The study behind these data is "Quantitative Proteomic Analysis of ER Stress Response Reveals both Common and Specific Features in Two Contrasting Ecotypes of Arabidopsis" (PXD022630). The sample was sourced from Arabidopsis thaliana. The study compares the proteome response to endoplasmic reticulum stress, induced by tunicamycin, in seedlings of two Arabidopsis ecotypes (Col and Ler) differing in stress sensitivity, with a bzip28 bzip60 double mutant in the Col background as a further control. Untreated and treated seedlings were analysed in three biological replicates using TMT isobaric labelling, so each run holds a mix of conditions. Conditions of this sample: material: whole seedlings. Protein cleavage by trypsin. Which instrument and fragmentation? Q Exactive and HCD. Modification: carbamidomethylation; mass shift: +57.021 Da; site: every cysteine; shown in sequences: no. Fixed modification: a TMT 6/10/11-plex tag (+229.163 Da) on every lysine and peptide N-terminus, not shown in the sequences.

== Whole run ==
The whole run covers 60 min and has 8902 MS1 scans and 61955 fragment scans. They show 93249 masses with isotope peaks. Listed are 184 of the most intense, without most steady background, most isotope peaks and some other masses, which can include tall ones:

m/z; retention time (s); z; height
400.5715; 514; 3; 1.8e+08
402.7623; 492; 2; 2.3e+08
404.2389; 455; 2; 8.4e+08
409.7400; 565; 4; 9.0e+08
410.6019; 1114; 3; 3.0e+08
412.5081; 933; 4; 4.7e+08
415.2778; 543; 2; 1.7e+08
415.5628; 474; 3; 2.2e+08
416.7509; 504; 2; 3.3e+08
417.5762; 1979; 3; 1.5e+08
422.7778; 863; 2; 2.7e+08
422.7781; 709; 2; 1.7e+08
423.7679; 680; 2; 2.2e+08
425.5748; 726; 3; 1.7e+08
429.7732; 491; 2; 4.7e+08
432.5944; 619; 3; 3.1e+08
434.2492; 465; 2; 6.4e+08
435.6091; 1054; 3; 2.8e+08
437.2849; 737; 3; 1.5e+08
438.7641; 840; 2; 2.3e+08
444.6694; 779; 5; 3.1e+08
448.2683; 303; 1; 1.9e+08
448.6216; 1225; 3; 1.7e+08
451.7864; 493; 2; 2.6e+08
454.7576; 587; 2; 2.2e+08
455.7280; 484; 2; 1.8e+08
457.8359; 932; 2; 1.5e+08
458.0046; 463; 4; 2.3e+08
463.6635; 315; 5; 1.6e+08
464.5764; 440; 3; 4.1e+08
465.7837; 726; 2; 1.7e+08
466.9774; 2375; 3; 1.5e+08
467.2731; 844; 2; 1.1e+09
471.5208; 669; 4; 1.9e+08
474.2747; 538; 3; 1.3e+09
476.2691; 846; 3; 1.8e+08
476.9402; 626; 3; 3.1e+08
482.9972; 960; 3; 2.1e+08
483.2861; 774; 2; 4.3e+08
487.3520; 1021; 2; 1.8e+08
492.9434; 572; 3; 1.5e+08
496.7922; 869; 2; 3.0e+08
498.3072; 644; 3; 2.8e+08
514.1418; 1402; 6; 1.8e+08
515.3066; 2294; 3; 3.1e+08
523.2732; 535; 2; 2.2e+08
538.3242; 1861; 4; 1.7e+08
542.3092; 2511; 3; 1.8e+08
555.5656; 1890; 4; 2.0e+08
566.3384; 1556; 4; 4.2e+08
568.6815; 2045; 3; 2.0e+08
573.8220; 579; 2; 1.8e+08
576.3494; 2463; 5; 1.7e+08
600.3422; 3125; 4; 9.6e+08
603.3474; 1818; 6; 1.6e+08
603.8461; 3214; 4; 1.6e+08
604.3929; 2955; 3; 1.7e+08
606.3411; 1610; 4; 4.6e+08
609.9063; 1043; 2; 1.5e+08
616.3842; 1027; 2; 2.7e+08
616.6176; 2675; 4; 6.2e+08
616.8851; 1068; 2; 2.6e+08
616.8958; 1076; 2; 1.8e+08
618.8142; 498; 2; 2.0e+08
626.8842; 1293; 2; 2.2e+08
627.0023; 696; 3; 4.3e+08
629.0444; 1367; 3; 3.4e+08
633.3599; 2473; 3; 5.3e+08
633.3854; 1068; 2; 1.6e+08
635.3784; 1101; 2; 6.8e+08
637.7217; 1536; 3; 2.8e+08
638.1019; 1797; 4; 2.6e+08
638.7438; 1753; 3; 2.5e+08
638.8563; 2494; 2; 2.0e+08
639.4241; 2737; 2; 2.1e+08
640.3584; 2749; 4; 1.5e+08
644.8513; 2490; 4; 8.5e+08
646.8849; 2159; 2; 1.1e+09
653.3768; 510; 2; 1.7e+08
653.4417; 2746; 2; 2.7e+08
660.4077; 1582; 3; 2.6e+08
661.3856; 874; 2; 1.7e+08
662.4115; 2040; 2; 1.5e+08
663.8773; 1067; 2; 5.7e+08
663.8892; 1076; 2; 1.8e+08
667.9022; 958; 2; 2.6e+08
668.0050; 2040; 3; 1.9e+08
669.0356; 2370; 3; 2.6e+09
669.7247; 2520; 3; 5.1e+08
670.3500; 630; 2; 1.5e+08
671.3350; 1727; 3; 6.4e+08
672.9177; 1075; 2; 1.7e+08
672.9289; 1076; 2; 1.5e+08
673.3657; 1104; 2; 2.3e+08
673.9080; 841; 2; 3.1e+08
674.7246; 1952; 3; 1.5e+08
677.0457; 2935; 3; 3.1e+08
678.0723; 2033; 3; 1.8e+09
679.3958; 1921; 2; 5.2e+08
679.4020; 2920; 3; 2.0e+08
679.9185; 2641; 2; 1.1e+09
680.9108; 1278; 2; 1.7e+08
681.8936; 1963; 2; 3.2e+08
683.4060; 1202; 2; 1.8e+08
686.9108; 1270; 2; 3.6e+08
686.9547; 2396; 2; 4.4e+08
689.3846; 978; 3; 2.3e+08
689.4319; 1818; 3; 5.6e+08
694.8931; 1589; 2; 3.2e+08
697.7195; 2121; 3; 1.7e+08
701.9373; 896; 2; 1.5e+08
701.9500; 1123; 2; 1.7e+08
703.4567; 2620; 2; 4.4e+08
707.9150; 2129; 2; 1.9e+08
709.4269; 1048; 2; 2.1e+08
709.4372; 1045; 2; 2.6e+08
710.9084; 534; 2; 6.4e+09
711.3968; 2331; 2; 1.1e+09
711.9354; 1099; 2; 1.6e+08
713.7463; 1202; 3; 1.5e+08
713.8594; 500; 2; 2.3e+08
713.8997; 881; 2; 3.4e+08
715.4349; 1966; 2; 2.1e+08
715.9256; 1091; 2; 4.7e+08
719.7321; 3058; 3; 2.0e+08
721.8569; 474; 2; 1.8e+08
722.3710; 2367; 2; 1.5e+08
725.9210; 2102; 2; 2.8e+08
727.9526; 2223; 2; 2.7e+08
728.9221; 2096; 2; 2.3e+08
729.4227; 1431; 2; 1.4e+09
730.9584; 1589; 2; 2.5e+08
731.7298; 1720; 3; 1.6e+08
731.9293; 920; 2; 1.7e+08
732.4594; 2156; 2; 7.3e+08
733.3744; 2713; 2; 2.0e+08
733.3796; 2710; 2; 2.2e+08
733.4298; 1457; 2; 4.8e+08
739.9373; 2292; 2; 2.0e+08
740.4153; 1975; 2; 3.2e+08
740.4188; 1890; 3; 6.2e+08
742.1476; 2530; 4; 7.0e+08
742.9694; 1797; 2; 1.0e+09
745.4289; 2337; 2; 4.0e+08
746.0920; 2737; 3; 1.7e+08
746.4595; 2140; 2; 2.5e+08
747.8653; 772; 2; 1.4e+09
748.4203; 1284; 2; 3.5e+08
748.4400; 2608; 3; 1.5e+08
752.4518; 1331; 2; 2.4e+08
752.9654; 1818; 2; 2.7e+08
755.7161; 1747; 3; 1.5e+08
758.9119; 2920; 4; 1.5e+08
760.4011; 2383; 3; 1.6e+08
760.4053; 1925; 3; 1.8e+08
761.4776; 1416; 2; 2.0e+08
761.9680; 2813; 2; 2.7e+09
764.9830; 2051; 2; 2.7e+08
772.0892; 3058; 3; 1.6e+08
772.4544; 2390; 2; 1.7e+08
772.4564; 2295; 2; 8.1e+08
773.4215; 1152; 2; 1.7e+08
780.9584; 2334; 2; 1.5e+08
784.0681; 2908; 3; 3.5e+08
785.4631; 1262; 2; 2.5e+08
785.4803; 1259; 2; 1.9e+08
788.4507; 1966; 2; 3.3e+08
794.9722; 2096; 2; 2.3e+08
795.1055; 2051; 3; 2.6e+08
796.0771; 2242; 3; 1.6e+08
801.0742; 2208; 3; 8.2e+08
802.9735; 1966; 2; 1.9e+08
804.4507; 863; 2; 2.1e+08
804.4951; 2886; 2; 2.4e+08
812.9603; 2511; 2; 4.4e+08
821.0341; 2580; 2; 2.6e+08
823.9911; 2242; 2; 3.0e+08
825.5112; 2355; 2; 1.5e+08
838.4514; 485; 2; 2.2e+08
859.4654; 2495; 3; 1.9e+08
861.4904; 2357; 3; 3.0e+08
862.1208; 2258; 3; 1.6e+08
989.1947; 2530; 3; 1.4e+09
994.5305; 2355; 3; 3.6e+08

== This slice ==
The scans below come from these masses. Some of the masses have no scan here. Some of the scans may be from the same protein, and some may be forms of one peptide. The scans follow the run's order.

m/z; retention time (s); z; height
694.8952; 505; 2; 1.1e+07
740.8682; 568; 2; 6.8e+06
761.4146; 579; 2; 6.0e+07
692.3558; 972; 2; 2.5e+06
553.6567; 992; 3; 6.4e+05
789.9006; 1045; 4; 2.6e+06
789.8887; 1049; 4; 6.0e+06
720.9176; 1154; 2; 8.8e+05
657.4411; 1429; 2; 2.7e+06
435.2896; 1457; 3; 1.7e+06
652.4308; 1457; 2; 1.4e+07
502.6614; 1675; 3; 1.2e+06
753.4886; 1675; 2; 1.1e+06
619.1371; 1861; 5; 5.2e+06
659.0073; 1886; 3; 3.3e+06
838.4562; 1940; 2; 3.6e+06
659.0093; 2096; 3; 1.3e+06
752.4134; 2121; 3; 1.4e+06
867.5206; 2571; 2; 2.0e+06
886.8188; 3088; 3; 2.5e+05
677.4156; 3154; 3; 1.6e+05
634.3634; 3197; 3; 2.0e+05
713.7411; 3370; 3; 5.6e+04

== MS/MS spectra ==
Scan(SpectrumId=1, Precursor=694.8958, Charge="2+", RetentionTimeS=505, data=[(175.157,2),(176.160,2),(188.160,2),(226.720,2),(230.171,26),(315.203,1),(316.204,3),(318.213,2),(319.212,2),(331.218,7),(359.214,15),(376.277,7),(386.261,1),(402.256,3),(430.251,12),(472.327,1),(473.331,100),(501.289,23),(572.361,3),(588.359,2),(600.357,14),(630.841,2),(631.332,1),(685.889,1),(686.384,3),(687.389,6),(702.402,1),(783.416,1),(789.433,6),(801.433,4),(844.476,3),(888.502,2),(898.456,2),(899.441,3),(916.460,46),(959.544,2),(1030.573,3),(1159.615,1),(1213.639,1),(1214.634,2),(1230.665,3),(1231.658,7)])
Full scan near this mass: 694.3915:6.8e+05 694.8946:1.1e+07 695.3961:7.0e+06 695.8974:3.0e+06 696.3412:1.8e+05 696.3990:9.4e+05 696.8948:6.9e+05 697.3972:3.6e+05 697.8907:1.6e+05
Peak identities: 376.28: y1+ | 473.33: y2+ | 588.36: y3+ | 702.40: y4+ | 789.43: y5+ | 888.50: y6+ | 959.54: y7+ | 1030.57: y8+ | 359.21: b1+ | 430.25: b2+ | 501.29: b3+ | 600.36: b4+ | 687.39: b5+ | 801.43: b6+ | 916.46: b7+ | 783.42: b6-H2O+ | 898.46: b7-H2O+ | 899.44: b7-NH3+ | 331.22: a1+ | 402.26: a2+ | 572.36: a4+ | 685.89: p-H2O++ | 686.38: p-NH3++ | 230.17: cleaved tag
Candidates:
* EAAVSNDPK	0.90
Source protein: Heat shock 70 kDa protein 15 (HSP70-15, F4HQD4)

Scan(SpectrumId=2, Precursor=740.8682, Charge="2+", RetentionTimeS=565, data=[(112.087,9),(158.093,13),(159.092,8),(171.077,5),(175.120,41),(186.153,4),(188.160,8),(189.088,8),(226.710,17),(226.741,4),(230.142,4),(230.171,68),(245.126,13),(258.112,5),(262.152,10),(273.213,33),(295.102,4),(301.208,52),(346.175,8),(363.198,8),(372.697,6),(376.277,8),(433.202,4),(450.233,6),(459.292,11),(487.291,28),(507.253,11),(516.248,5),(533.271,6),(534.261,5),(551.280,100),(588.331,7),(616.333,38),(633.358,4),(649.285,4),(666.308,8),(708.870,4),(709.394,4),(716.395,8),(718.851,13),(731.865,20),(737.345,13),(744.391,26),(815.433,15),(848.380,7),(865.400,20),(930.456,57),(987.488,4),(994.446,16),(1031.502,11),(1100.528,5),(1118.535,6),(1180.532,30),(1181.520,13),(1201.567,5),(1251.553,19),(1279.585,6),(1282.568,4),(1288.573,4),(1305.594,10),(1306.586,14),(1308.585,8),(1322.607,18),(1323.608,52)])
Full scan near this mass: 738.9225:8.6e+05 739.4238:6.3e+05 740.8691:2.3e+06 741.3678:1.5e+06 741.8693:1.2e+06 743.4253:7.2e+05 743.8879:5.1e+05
Peak identities: 175.12: y1+ | 262.15: y2+ | 363.20: y3+ | 450.23: y4+ | 551.28: y5+ | 666.31: y6+ | 737.35: y7+ | 865.40: y8+ | 433.20: y8++ | 994.45: y9+ | 1180.53: y10+ | 301.21: b1+ | 487.29: b2+ | 616.33: b3+ | 744.39: b4+ | 815.43: b5+ | 930.46: b6+ | 1031.50: b7+ | 1118.54: b8+ | 158.09: y1-NH3+ | 245.13: y2-NH3+ | 346.18: y3-NH3+ | 533.27: y5-H2O+ | 649.29: y6-NH3+ | 848.38: y8-NH3+ | 1100.53: b8-H2O+ | 1201.57: b9-H2O+ | 273.21: a1+ | 459.29: a2+ | 588.33: a3+ | 716.40: a4+ | 731.87: p-H2O++ | 171.08: int. TS-H2O | 189.09: int. TS | 258.11: int. EQ | 112.09: immonium R-NH3 | 159.09: immonium W | 230.17: cleaved tag | 1181.52: y10+ 13C
Candidates:
* AWEQADTSTSR	0.90
Source protein: LOW protein: ammonium transporter 1-like protein (AN1_LOCUS23875, A0A654G5Q7)

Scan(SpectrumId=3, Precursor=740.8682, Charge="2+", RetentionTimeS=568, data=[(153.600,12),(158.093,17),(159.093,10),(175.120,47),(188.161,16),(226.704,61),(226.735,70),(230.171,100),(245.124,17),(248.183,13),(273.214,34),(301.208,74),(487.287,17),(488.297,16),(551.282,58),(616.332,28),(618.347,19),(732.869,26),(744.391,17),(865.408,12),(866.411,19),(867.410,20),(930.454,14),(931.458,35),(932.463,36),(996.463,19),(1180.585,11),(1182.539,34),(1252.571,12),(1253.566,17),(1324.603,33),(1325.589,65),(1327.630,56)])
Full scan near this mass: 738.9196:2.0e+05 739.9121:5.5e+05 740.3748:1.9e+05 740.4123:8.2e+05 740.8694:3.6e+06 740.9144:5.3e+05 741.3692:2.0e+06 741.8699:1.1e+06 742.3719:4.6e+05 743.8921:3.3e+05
Same precursor as scan 2 and at about the same time. Recurring here: that scan's b1+, b2+, b3+, b4+, b6+, y1+, y5+ and y8+.
Peak identities: 175.12: y1+ | 551.28: y5+ | 865.41: y8+ | 301.21: b1+ | 487.29: b2+ | 616.33: b3+ | 744.39: b4+ | 930.45: b6+ | 158.09: y1-NH3+ | 245.12: y2-NH3+ | 273.21: a1+ | 159.09: immonium W | 230.17: cleaved tag
Candidates:
* AWEQADTSTSR	0.90
Source protein: LOW protein: ammonium transporter 1-like protein (AN1_LOCUS23875, A0A654G5Q7)

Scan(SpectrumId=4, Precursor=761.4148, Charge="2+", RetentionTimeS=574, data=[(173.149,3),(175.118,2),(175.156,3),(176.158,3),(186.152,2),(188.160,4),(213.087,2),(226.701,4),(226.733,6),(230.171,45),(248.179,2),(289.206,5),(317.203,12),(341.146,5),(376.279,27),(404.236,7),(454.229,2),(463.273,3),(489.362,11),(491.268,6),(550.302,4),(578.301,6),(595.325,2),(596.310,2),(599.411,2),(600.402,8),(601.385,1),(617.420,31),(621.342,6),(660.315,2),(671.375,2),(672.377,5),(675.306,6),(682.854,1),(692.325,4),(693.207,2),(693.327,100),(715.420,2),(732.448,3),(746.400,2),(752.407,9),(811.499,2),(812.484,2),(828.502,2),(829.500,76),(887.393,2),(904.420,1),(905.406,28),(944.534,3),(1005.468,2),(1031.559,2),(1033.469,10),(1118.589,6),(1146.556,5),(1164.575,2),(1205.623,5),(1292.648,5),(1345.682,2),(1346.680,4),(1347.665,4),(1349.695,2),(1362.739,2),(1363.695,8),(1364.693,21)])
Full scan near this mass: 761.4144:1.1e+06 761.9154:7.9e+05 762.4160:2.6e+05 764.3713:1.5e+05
Peak identities: 376.28: y1+ | 489.36: y2+ | 617.42: y3+ | 732.45: y4+ | 829.50: y5+ | 944.53: y6+ | 1031.56: y7+ | 1118.59: y8+ | 1205.62: y9+ | 317.20: b1+ | 404.24: b2+ | 491.27: b3+ | 578.30: b4+ | 693.33: b5+ | 905.41: b7+ | 1033.47: b8+ | 1146.56: b9+ | 599.41: y3-H2O+ | 715.42: y4-NH3+ | 811.50: y5-H2O+ | 887.39: b7-H2O+ | 289.21: a1+ | 463.27: a3+ | 550.30: a4+ | 1005.47: a8+ | 752.41: p-H2O++ | 213.09: int. DP | 341.15: int. PDQ | 454.23: int. PDQL | 230.17: cleaved tag
Candidates:
* SSSSDPDQLK	0.90
Source protein: L-ascorbate peroxidase S, chloroplastic/mitochondrial (APXS, Q42592)

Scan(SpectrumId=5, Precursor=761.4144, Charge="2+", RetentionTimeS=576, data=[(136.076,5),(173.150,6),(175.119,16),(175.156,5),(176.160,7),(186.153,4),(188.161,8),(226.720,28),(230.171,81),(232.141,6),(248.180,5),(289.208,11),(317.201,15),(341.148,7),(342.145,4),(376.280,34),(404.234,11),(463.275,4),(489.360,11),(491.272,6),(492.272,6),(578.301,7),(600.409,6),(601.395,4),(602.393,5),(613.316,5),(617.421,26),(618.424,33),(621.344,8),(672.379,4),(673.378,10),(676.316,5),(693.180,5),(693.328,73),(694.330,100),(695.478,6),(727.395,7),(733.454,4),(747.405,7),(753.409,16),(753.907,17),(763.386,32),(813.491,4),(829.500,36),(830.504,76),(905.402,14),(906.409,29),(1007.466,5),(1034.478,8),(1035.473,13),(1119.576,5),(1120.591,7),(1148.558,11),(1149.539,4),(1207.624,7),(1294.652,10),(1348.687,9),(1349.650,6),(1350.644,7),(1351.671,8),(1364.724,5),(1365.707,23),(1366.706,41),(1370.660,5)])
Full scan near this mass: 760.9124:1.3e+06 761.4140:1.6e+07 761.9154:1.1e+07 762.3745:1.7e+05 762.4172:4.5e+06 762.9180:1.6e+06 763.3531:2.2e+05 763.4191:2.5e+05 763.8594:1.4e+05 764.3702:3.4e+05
The same precursor as scan 4 and at about the same time. Recurring here: scan 4's b3+, b4+, b5+, b7+, y1+, y2+, y3+ and y5+.
Peak identities: 376.28: y1+ | 489.36: y2+ | 617.42: y3+ | 829.50: y5+ | 317.20: b1+ | 404.23: b2+ | 491.27: b3+ | 578.30: b4+ | 693.33: b5+ | 905.40: b7+ | 289.21: a1+ | 463.28: a3+ | 341.15: int. PDQ | 230.17: cleaved tag
Candidates:
* SSSSDPDQLK	0.90
Source protein: L-ascorbate peroxidase S, chloroplastic/mitochondrial (APXS, Q42592)

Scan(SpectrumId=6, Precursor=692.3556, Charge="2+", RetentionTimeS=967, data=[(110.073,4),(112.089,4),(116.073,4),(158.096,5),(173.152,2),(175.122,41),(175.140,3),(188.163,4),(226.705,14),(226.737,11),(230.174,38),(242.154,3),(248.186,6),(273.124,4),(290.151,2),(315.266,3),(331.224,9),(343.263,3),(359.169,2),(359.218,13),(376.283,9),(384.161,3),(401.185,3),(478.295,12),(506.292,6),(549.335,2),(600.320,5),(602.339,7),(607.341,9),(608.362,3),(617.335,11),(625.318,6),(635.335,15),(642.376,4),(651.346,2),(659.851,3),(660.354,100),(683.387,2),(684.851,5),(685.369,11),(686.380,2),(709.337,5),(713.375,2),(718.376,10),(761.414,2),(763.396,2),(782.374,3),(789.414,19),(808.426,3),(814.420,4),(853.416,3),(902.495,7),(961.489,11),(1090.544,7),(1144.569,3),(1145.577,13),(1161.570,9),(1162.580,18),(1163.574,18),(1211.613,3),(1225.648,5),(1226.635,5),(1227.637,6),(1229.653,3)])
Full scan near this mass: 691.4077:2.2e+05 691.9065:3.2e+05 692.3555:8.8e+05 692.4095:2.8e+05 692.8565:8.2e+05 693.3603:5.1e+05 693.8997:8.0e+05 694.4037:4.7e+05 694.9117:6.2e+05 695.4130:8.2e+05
Peak identities: 175.12: y1+ | 290.15: y2+ | 602.34: y5+ | 359.22: b1+ | 506.29: b2+ | 635.34: b3+ | 782.37: b4+ | 853.42: b5+ | 158.10: y1-NH3+ | 273.12: y2-NH3+ | 401.19: y3-NH3+ | 685.37: y6-CH4SO+ | 814.42: y7-CH4SO+ | 961.49: y8-CH4SO+ | 718.38: b4-CH4SO+ | 789.41: b5-CH4SO+ | 902.50: b6-CH4SO+ | 1145.58: b8-CH4SO+ | 331.22: a1+ | 478.30: a2+ | 607.34: a3+ | 660.35: p-CH4SO++ | 112.09: immonium R-NH3 | 230.17: cleaved tag | 686.38: y6-CH4SO+ 13C
Candidates:
* EFEM(+15.99)ALQDR	0.99
Source protein: Heat shock 70 kDa protein 15 (HSP70-15, F4HQD4) (or a close relative)

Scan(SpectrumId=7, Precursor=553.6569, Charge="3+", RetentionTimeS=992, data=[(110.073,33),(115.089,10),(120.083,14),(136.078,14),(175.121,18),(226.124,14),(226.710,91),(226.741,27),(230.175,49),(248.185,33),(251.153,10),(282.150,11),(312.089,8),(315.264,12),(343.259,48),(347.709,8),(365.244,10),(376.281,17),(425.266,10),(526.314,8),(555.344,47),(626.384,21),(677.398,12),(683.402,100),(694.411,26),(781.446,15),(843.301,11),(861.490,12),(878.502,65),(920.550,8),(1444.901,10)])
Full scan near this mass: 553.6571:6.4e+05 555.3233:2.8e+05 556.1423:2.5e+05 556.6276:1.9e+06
Peak identities: 175.12: y1+ | 425.27: y3+ | 526.31: y4+ | 694.41: y6+ | 347.71: y6++ | 781.45: y7+ | 878.50: y8+ | 343.26: b1+ | 555.34: b3+ | 626.38: b4+ | 683.40: b5+ | 315.26: a1+ | 226.12: int. AGP | 251.15: int. HL | 282.15: int. PPS | 110.07: immonium H | 230.18: cleaved tag
Candidates:
* LPDAGPPSPATHLR picked at isotope +1	0.99
Source protein: L-ascorbate peroxidase S, chloroplastic/mitochondrial (APXS, Q42592)

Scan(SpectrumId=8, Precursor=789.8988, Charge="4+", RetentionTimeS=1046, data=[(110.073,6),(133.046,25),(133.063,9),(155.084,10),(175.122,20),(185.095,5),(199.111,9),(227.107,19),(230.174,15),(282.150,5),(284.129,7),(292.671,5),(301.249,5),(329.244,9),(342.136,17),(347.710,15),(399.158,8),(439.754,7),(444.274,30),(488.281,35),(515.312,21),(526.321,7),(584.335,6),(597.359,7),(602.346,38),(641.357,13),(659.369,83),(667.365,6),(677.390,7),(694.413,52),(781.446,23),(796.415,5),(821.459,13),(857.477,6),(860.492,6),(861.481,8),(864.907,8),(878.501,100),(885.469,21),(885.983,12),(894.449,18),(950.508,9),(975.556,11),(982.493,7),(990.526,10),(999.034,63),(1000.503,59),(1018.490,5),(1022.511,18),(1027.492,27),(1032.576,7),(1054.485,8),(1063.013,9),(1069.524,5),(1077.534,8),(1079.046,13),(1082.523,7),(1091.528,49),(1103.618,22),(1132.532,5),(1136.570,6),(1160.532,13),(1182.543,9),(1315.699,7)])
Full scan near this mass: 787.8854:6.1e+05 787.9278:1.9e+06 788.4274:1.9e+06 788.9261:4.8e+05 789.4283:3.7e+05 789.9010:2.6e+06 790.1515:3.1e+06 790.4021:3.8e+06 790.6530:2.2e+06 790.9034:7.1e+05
Peak identities: 175.12: y1+ | 526.32: y4+ | 597.36: y5+ | 694.41: y6+ | 347.71: y6++ | 781.45: y7+ | 878.50: y8+ | 439.75: y8++ | 975.56: y9+ | 488.28: y9++ | 1032.58: y10+ | 1103.62: y11+ | 1315.70: y13+ | 821.46: y16++ | 885.98: y17++ | 950.51: y18++ | 999.03: y19++ | 1079.05: y20++ | 1136.57: y21++ | 329.24: b1+ | 444.27: b2+ | 515.31: b3+ | 602.35: b4+ | 659.37: b5+ | 885.47: b7+ | 1000.50: b8+ | 1160.53: b9+ | 864.91: b14++ | 1027.49: b17++ | 1063.01: b18++ | 1091.53: b19++ | 677.39: y6-NH3+ | 860.49: y8-H2O+ | 861.48: y8-NH3+ | 990.53: y19-NH3++ | 584.34: b4-H2O+ | 641.36: b5-H2O+ | 982.49: b8-H2O+ | 1018.49: b17-H2O++ | 1082.52: b19-H2O++ | 301.25: a1+ | 857.48: a7+ | 1132.53: a9+ | 155.08: int. GP | 185.10: int. PS | 199.11: int. PE-CO | 227.11: int. PE | 282.15: int. PPS | 284.13: int. GPE | 342.14: int. PED | 399.16: int. GPED | 110.07: immonium H | 133.05: immonium C(cam) | 230.17: cleaved tag
Candidates:
* VDASGPEDCPEEGRLPDAGPPSPATHLR	0.99
Source protein: L-ascorbate peroxidase S, chloroplastic/mitochondrial (APXS, Q42592)

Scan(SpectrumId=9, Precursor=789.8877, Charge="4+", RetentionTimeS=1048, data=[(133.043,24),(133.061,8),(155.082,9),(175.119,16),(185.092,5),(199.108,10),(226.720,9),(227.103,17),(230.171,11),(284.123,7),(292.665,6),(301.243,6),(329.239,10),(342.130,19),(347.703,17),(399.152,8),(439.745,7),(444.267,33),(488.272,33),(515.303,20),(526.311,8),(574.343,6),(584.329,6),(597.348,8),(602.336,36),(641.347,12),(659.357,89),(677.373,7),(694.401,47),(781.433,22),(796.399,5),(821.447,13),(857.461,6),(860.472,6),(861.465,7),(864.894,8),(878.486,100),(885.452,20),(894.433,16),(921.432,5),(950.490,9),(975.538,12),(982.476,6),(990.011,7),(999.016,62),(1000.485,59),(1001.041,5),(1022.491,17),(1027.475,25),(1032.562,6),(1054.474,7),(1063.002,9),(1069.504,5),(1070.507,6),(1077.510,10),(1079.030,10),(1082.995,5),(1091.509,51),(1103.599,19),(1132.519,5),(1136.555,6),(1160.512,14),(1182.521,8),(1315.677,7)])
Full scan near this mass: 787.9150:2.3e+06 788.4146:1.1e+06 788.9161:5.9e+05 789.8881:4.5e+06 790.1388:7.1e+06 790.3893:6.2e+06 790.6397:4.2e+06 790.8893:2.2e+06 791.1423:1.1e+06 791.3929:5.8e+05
The same precursor as scan 8 and at about the same time. The peaks in common include scan 8's y10+, y11+, y13+, y16++, y18++, y19++, y20++ and y21++.
Peak identities: 175.12: y1+ | 526.31: y4+ | 597.35: y5+ | 694.40: y6+ | 347.70: y6++ | 781.43: y7+ | 878.49: y8+ | 439.75: y8++ | 975.54: y9+ | 488.27: y9++ | 1032.56: y10+ | 1103.60: y11+ | 1315.68: y13+ | 821.45: y16++ | 950.49: y18++ | 999.02: y19++ | 1079.03: y20++ | 1136.56: y21++ | 329.24: b1+ | 444.27: b2+ | 515.30: b3+ | 602.34: b4+ | 659.36: b5+ | 885.45: b7+ | 1000.49: b8+ | 1160.51: b9+ | 864.89: b14++ | 921.43: b15++ | 1027.48: b17++ | 1091.51: b19++ | 677.37: y6-NH3+ | 860.47: y8-H2O+ | 861.47: y8-NH3+ | 990.01: y19-H2O++ | 584.33: b4-H2O+ | 641.35: b5-H2O+ | 982.48: b8-H2O+ | 1054.47: b18-NH3++ | 1083.00: b19-NH3++ | 301.24: a1+ | 574.34: a4+ | 857.46: a7+ | 1132.52: a9+ | 155.08: int. GP | 185.09: int. PS | 199.11: int. PE-CO | 227.10: int. PE | 284.12: int. GPE | 342.13: int. PED | 399.15: int. GPED | 133.04: immonium C(cam) | 230.17: cleaved tag
Candidates:
* VDASGPEDCPEEGRLPDAGPPSPATHLR	0.90
Source protein: L-ascorbate peroxidase S, chloroplastic/mitochondrial (APXS, Q42592)

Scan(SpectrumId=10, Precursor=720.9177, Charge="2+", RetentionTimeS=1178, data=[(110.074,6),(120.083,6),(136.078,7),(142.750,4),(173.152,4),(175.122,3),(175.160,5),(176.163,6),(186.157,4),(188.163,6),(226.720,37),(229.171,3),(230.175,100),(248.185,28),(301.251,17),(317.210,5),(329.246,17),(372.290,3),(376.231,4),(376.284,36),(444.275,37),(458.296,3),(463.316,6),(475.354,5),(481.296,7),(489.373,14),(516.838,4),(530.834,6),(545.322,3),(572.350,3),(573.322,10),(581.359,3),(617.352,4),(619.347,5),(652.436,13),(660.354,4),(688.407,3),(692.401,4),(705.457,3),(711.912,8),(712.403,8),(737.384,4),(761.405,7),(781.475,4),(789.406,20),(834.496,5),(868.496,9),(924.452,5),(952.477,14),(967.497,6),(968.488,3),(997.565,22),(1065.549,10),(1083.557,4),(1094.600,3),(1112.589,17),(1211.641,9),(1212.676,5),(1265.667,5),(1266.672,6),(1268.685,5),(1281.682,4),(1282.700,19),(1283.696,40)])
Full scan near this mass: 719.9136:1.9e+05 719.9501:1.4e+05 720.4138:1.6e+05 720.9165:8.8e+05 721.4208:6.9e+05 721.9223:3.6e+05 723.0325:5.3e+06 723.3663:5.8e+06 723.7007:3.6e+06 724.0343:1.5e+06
Peak identities: 376.28: y1+ | 489.37: y2+ | 652.44: y3+ | 781.48: y4+ | 997.57: y6+ | 1112.59: y7+ | 329.25: b1+ | 444.28: b2+ | 573.32: b3+ | 660.35: b4+ | 789.41: b5+ | 952.48: b6+ | 1065.55: b7+ | 1094.60: y7-H2O+ | 301.25: a1+ | 545.32: a3+ | 761.41: a5+ | 711.91: p-H2O++ | 712.40: p-NH3++ | 136.08: immonium Y | 230.18: cleaved tag
Candidates:
* VDESEYLK	0.99
Source protein: Chorismate mutase 3, chloroplastic (CM3, Q9C544)

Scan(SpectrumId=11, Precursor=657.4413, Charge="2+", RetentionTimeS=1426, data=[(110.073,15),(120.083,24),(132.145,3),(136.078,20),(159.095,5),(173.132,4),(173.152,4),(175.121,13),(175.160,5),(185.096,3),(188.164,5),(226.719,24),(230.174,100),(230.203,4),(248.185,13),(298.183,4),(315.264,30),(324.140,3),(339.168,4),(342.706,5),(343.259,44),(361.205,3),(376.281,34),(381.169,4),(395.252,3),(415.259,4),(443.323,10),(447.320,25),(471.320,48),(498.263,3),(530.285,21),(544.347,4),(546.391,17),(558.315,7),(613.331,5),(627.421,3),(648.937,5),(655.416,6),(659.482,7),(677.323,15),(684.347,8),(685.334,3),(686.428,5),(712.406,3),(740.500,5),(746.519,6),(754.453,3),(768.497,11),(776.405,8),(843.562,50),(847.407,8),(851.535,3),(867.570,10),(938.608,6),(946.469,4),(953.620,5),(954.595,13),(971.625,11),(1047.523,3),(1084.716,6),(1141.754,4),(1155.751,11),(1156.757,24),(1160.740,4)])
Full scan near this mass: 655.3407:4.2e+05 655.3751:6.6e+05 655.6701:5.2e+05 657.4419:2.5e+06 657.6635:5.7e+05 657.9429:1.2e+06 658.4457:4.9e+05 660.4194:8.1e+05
Peak identities: 376.28: y1+ | 447.32: y2+ | 546.39: y3+ | 659.48: y4+ | 746.52: y5+ | 843.56: y6+ | 971.63: y7+ | 343.26: b1+ | 471.32: b2+ | 655.42: b4+ | 768.50: b5+ | 867.57: b6+ | 938.61: b7+ | 953.62: y7-H2O+ | 954.60: y7-NH3+ | 315.26: a1+ | 443.32: a2+ | 627.42: a4+ | 740.50: a5+ | 648.94: p-NH3++ | 185.10: int. PS | 298.18: int. PSL | 230.17: cleaved tag
Candidates:
* IQPSLVAK	0.99
Source protein: Chorismate mutase 3, chloroplastic (CM3, Q9C544)

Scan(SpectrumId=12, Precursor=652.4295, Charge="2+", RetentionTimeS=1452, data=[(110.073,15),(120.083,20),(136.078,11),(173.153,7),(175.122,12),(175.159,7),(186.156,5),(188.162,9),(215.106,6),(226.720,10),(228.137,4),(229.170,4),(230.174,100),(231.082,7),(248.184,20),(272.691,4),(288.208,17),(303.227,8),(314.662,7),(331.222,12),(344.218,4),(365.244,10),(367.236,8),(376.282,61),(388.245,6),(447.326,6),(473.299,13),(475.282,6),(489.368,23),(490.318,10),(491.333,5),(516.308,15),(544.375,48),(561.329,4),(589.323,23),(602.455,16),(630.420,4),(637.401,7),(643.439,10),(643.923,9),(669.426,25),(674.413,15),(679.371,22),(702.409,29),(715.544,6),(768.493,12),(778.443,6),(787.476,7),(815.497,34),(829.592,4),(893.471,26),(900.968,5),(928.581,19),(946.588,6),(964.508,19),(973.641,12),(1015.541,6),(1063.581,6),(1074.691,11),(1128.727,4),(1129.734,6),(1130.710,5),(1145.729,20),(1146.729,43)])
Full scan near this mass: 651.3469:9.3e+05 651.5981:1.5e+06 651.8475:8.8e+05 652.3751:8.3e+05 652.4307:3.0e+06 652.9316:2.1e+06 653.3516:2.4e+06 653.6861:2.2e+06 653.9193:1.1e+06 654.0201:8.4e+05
Peak identities: 376.28: y1+ | 489.37: y2+ | 602.46: y3+ | 715.54: y4+ | 829.59: y5+ | 973.64: y7+ | 331.22: b1+ | 388.25: b2+ | 475.28: b3+ | 589.32: b4+ | 702.41: b5+ | 815.50: b6+ | 928.58: b7+ | 303.23: a1+ | 561.33: a4+ | 674.41: a5+ | 643.92: p-NH3++ | 230.17: cleaved tag
Candidates:
* TGSNLLLK	0.99
Source protein: Pentatricopeptide repeat-containing protein At4g35850, mitochondrial (At4g35850, Q8VYR5)

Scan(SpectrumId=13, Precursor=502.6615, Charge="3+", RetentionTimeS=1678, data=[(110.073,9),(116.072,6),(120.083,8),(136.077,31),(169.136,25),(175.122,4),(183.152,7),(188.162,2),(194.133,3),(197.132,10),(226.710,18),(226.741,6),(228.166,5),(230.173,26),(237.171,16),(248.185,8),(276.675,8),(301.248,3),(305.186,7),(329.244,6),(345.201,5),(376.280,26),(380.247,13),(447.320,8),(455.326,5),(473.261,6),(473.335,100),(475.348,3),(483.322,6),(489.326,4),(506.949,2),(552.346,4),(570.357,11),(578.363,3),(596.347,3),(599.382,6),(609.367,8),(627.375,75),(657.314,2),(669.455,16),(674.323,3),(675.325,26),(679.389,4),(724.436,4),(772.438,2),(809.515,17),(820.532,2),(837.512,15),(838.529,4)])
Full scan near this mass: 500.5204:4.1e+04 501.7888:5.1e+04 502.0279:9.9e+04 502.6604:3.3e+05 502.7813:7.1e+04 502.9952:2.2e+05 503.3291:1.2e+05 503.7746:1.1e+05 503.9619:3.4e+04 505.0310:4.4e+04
Peak identities: 376.28: y1+ | 473.34: y2+ | 237.17: y2++ | 669.46: y4+ | 483.32: b3+ | 570.36: b4+ | 627.38: b5+ | 724.44: b6+ | 837.51: b7+ | 552.35: b4-H2O+ | 609.37: b5-H2O+ | 455.33: a3+ | 599.38: a5+ | 809.52: a7+ | 169.14: int. PV-CO | 197.13: int. PV | 230.17: cleaved tag | 838.53: b7+ 13C
Candidates:
* GPVSGPLPVPK	0.99
Source protein: Monocopper oxidase-like protein SKS1 (SKS1, Q8VXX5)

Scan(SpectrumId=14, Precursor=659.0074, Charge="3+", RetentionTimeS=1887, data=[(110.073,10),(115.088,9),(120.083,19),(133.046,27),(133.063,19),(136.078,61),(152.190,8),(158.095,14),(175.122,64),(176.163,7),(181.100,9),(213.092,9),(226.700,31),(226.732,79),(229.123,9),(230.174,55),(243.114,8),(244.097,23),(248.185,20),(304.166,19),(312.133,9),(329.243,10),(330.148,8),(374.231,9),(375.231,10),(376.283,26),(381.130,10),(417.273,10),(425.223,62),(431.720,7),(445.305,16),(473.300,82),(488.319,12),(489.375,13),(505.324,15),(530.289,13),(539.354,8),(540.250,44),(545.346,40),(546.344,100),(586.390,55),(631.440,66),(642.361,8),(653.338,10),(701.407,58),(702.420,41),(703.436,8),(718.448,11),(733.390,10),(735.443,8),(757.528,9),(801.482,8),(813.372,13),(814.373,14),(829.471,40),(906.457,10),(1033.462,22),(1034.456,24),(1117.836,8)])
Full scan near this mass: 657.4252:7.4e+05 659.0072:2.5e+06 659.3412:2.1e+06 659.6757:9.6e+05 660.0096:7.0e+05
Peak identities: 175.12: y1+ | 425.22: y3+ | 540.25: y4+ | 653.34: y5+ | 813.37: y6+ | 1033.46: y8+ | 374.23: b2+ | 473.30: b3+ | 586.39: b4+ | 701.41: b5+ | 829.47: b6+ | 158.10: y1-NH3+ | 445.31: a3+ | 801.48: a6+ | 381.13: int. GYC | 133.05: immonium C(cam) | 136.08: immonium Y | 230.17: cleaved tag | 702.42: b5+ 13C | 703.44: b5+ 13C2 | 1034.46: y8+ 13C
Candidates:
* GSVIDQLGYCIN(+0.98)SYR	0.99
Source protein: Heat shock 70 kDa protein 15 (HSP70-15, F4HQD4) (or a close relative)

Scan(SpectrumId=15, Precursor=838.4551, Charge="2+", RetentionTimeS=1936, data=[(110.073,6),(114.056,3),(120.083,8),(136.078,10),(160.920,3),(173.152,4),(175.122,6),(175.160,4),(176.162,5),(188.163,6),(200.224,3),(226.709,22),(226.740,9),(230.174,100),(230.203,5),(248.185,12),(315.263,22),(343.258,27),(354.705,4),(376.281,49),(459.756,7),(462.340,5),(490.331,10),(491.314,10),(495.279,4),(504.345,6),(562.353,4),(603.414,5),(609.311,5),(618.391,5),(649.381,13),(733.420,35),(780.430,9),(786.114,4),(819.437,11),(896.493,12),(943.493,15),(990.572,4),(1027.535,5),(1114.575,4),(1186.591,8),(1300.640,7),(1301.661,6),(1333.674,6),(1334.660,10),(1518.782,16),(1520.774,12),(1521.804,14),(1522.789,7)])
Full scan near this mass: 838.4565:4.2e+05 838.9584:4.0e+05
Peak identities: 376.28: y1+ | 491.31: y2+ | 562.35: y3+ | 649.38: y4+ | 780.43: y5+ | 943.49: y6+ | 1186.59: y8+ | 1333.67: y9+ | 343.26: b1+ | 490.33: b2+ | 618.39: b3+ | 733.42: b4+ | 896.49: b5+ | 1027.54: b6+ | 1114.58: b7+ | 1300.64: b9+ | 315.26: a1+ | 462.34: a2+ | 120.08: immonium F | 136.08: immonium Y | 230.17: cleaved tag | 1301.66: b9+ 13C | 1334.66: y9+ 13C
Candidates:
* LFQDYMSADK	0.99
Source protein: Pentatricopeptide repeat-containing protein At4g35850, mitochondrial (At4g35850, Q8VYR5)

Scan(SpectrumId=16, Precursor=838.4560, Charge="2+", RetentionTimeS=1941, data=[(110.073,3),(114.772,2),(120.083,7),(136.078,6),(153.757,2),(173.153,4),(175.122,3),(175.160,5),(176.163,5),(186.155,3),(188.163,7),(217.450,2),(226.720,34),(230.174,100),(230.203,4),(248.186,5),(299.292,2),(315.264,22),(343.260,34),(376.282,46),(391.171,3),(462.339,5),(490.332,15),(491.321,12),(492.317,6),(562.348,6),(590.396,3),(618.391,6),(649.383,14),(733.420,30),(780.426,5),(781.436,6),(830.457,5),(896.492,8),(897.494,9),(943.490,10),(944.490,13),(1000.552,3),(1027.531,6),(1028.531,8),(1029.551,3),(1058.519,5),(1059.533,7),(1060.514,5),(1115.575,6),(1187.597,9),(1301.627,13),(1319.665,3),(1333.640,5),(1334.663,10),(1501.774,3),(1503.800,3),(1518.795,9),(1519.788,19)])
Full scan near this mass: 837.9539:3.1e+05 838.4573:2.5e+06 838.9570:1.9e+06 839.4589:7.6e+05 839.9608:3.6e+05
Same precursor as scan 15 and at about the same time. Shared peaks include scan 15's b4+, b5+, b6+, y1+, y3+, y4+, y5+ and y6+.
Peak identities: 376.28: y1+ | 562.35: y3+ | 649.38: y4+ | 780.43: y5+ | 943.49: y6+ | 1058.52: y7+ | 1333.64: y9+ | 343.26: b1+ | 490.33: b2+ | 618.39: b3+ | 733.42: b4+ | 896.49: b5+ | 1027.53: b6+ | 315.26: a1+ | 462.34: a2+ | 590.40: a3+ | 391.17: int. FQD | 120.08: immonium F | 136.08: immonium Y | 230.17: cleaved tag | 897.49: b5+ 13C
Candidates:
* LFQDYMSADK	0.99
Source protein: Pentatricopeptide repeat-containing protein At4g35850, mitochondrial (At4g35850, Q8VYR5)

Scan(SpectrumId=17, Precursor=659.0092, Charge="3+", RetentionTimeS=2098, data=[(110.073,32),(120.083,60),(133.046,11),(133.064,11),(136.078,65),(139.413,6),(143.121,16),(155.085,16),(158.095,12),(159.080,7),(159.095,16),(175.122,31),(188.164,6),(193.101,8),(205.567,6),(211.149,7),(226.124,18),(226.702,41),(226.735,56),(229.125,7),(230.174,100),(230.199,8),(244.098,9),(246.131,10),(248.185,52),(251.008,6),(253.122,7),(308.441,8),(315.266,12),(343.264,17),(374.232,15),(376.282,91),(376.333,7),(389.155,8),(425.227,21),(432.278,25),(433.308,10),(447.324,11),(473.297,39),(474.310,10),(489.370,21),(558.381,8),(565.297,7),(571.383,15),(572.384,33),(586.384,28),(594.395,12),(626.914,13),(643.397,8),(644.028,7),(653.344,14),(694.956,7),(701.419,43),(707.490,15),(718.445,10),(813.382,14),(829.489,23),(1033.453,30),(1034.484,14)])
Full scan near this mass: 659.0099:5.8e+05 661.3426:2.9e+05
Same precursor as scan 14, but 4 min later. Shared peaks include that scan's b4+, b5+, b6+, y1+, y3+, y5+, y6+ and y8+.
Peak identities: 175.12: y1+ | 425.23: y3+ | 653.34: y5+ | 813.38: y6+ | 1033.45: y8+ | 374.23: b2+ | 473.30: b3+ | 586.38: b4+ | 701.42: b5+ | 829.49: b6+ | 158.10: y1-NH3+ | 389.16: int. CIN(+0.98) | 133.05: immonium C(cam) | 136.08: immonium Y | 230.17: cleaved tag
Candidates:
* GSVIDQLGYCIN(+0.98)SYR	0.98
Source protein: Heat shock 70 kDa protein 15 (HSP70-15, F4HQD4) (or a close relative)

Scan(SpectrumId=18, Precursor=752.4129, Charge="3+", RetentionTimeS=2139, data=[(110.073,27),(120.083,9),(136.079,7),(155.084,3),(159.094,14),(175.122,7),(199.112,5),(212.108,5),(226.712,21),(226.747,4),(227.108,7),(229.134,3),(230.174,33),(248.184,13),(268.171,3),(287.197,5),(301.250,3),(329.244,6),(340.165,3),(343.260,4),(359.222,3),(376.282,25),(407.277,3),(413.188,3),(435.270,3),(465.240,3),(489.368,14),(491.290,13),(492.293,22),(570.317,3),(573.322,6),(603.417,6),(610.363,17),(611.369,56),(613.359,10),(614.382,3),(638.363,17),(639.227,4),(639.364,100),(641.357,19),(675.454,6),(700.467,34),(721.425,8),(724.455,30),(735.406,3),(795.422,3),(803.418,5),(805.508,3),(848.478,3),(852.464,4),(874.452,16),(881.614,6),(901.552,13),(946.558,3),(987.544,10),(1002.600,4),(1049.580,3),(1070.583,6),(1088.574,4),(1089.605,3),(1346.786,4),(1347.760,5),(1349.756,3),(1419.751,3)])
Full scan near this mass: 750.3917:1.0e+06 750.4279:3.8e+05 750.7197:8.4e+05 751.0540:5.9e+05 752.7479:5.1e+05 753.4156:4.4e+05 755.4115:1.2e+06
Peak identities: 376.28: y1+ | 489.37: y2+ | 675.45: y3+ | 901.55: y5+ | 1002.60: y6+ | 638.36: y8++ | 359.22: b1+ | 570.32: b4+ | 641.36: b5+ | 852.46: b8+ | 613.36: a5+ | 159.09: immonium W | 230.17: cleaved tag
Candidates:
* EGPGAPGGQSWTPEWLK	0.99
Source protein: L-ascorbate peroxidase S, chloroplastic/mitochondrial (APXS, Q42592)

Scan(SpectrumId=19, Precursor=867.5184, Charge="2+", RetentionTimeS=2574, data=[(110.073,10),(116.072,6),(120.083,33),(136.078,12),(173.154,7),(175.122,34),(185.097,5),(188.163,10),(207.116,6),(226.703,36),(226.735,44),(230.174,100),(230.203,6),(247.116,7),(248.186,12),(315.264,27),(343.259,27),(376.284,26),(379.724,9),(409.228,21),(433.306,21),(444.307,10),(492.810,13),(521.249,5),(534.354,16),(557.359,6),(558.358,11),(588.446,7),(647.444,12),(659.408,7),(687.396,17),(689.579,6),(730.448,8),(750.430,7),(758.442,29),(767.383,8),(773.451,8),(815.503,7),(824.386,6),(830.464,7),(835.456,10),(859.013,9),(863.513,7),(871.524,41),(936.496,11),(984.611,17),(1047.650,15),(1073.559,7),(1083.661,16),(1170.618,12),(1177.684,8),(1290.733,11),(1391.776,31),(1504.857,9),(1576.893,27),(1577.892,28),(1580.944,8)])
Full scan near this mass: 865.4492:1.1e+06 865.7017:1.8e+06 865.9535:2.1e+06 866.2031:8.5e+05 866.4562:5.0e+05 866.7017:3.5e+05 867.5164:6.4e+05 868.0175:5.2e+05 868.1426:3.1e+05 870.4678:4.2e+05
Peak identities: 175.12: y1+ | 409.23: y3+ | 750.43: y6+ | 863.51: y7+ | 1047.65: y9+ | 1290.73: y11+ | 1391.78: y12+ | 343.26: b1+ | 444.31: b2+ | 558.36: b3+ | 687.40: b4+ | 758.44: b5+ | 871.52: b6+ | 984.61: b7+ | 1083.66: b8+ | 521.25: y4-NH3+ | 315.26: a1+ | 659.41: a4+ | 730.45: a5+ | 859.01: p-NH3++ | 136.08: immonium Y | 230.17: cleaved tag
Candidates:
* ITNEAIIVIEAYR	0.99
Source protein: DUF3700 domain-containing protein (At5g43830, A0A178U6D3)

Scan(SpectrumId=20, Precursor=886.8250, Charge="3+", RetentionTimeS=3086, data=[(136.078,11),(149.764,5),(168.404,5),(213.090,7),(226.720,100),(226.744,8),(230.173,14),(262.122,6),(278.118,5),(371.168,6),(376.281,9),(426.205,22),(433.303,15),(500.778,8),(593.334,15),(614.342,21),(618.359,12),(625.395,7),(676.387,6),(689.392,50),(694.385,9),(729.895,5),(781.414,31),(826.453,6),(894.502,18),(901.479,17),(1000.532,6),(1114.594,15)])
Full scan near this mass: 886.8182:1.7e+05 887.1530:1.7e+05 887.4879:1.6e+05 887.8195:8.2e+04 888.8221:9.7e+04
Peak identities: 376.28: y1+ | 433.30: y2+ | 593.33: y3+ | 694.39: y4+ | 781.41: y5+ | 894.50: y6+ | 618.36: b4+ | 689.39: b5+ | 901.48: b7+ | 1000.53: b8+ | 1114.59: b9+ | 625.40: b5-CH4SO+ | 213.09: int. PD | 262.12: int. NF | 278.12: int. YN | 426.21: int. PDVN | 136.08: immonium Y | 230.17: cleaved tag
Candidates:
* AM(+15.99)GIAPDVNLYNFLISTCGK	0.99
Source protein: Pentatricopeptide repeat-containing protein At4g35850, mitochondrial (At4g35850, Q8VYR5)

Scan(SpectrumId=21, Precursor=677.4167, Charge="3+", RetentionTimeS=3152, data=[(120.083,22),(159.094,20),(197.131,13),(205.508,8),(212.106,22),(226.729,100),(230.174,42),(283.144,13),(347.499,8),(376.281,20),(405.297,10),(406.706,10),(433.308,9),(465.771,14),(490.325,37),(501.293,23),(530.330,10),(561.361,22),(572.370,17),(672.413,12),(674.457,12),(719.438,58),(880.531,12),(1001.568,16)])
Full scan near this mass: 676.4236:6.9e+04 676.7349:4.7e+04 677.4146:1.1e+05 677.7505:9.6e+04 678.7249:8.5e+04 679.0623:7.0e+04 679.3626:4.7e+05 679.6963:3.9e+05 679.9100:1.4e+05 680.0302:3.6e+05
Peak identities: 376.28: y1+ | 433.31: y2+ | 490.33: y3+ | 561.36: y4+ | 674.46: y5+ | 572.37: b4+ | 719.44: b5+ | 1001.57: b8+ | 212.11: int. PN | 283.14: int. PNA | 120.08: immonium F | 230.17: cleaved tag
Candidates:
* TAGIFPNAIEILAGGK	0.99
Source protein: Protein VASCULAR ASSOCIATED DEATH 1, chloroplastic (VAD1, F4HVW5)

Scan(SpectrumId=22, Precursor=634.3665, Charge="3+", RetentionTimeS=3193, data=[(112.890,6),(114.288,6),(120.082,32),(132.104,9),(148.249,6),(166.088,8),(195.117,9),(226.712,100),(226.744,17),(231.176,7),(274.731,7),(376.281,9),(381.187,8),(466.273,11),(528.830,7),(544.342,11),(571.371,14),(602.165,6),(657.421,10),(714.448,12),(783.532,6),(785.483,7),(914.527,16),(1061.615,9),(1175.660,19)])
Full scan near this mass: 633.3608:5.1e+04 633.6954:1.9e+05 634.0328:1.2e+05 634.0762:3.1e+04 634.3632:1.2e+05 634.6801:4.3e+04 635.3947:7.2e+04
Peak identities: 132.10: y1+ | 231.18: y2+ | 544.34: b3+ | 657.42: b4+ | 714.45: b5+ | 785.48: b6+ | 914.53: b7+ | 1061.62: b8+ | 1175.66: b9+ | 381.19: int. PPEG | 120.08: immonium F
Candidates:
* LSNLGAEFNPPEGIVI picked at isotope +2	0.99
Source protein: L-ascorbate peroxidase S, chloroplastic/mitochondrial (APXS, Q42592)

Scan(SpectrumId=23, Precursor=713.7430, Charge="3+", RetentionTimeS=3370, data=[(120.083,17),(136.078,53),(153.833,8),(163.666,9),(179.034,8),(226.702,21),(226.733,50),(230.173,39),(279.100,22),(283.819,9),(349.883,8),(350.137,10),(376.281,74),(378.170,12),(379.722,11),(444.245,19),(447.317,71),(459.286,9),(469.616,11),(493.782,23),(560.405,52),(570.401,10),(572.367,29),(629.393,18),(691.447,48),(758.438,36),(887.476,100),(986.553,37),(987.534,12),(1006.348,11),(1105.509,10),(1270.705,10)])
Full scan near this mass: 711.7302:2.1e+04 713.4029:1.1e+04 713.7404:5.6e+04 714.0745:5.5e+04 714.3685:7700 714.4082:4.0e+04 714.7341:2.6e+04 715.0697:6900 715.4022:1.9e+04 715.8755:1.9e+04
Peak identities: 376.28: y1+ | 447.32: y2+ | 560.41: y3+ | 691.45: y4+ | 459.29: b3+ | 572.37: b4+ | 629.39: b5+ | 758.44: b6+ | 887.48: b7+ | 986.55: b8+ | 279.10: int. YD | 350.14: int. YDA | 378.17: int. VYD | 136.08: immonium Y | 230.17: cleaved tag
Candidates:
* AASLGEEVYDALMLAK	0.99
Source protein: Uncharacterized protein (At4g24175, A0A178V1T8)

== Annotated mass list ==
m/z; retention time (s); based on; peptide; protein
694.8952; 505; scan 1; EAAVSNDPK; HSP70-15
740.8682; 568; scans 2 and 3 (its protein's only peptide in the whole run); AWEQADTSTSR; LOW protein: ammonium transporter 1-like protein (A0A654G5Q7) (rests on one peptide)
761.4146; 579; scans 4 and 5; SSSSDPDQLK; APXS
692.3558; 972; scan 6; EFEM(+15.99)ALQDR; HSP70-15 (or a close relative)
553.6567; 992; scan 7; LPDAGPPSPATHLR picked at isotope +1; APXS
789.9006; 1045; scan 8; VDASGPEDCPEEGRLPDAGPPSPATHLR; APXS
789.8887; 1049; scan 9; VDASGPEDCPEEGRLPDAGPPSPATHLR; APXS
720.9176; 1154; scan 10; VDESEYLK; CM3
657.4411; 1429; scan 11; IQPSLVAK; CM3
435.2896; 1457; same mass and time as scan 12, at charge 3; TGSNLLLK; At4g35850
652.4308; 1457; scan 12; TGSNLLLK; At4g35850
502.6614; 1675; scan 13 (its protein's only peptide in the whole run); GPVSGPLPVPK; SKS1 (rests on one peptide)
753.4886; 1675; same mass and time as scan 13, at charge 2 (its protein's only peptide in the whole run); GPVSGPLPVPK; SKS1 (rests on one peptide)
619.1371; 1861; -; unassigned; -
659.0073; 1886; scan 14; GSVIDQLGYCIN(+0.98)SYR; HSP70-15 (or a close relative)
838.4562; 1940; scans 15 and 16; LFQDYMSADK; At4g35850
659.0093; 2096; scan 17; GSVIDQLGYCIN(+0.98)SYR; HSP70-15 (or a close relative)
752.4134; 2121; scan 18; EGPGAPGGQSWTPEWLK; APXS
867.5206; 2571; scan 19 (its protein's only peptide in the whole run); ITNEAIIVIEAYR; DUF3700 domain-containing protein (A0A178U6D3) (rests on one peptide)
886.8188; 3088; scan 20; AM(+15.99)GIAPDVNLYNFLISTCGK; At4g35850
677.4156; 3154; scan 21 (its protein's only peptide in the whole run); TAGIFPNAIEILAGGK; VAD1 (rests on one peptide)
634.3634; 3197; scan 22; LSNLGAEFNPPEGIVI picked at isotope +2; APXS
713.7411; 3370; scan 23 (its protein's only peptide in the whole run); AASLGEEVYDALMLAK; Uncharacterized protein (A0A178V1T8) (rests on one peptide)

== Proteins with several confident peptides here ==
- Scans 1, 6, 14 and 17: 3 peptides of Heat shock 70 kDa protein 15 (HSP70-15, F4HQD4). These scans cover residues 606-614 and 701-724 of its 831 residues. 2 of the peptides could also come from a close relative.
- Scans 4, 5, 7, 8, 9, 18 and 22: 5 peptides of L-ascorbate peroxidase S, chloroplastic/mitochondrial (APXS, Q42592). These scans cover residues 99-108, 215-242, 284-300 and 357-372 of its 372 residues.
- Scans 10 and 11: 2 peptides of Chorismate mutase 3, chloroplastic (CM3, Q9C544). These scans cover residues 63-70 and 286-293 of its 316 residues.
- Scans 12, 15, 16 and 20: 3 peptides of Pentatricopeptide repeat-containing protein At4g35850, mitochondrial (At4g35850, Q8VYR5). These scans cover residues 104-123, 313-322 and 366-373 of its 444 residues.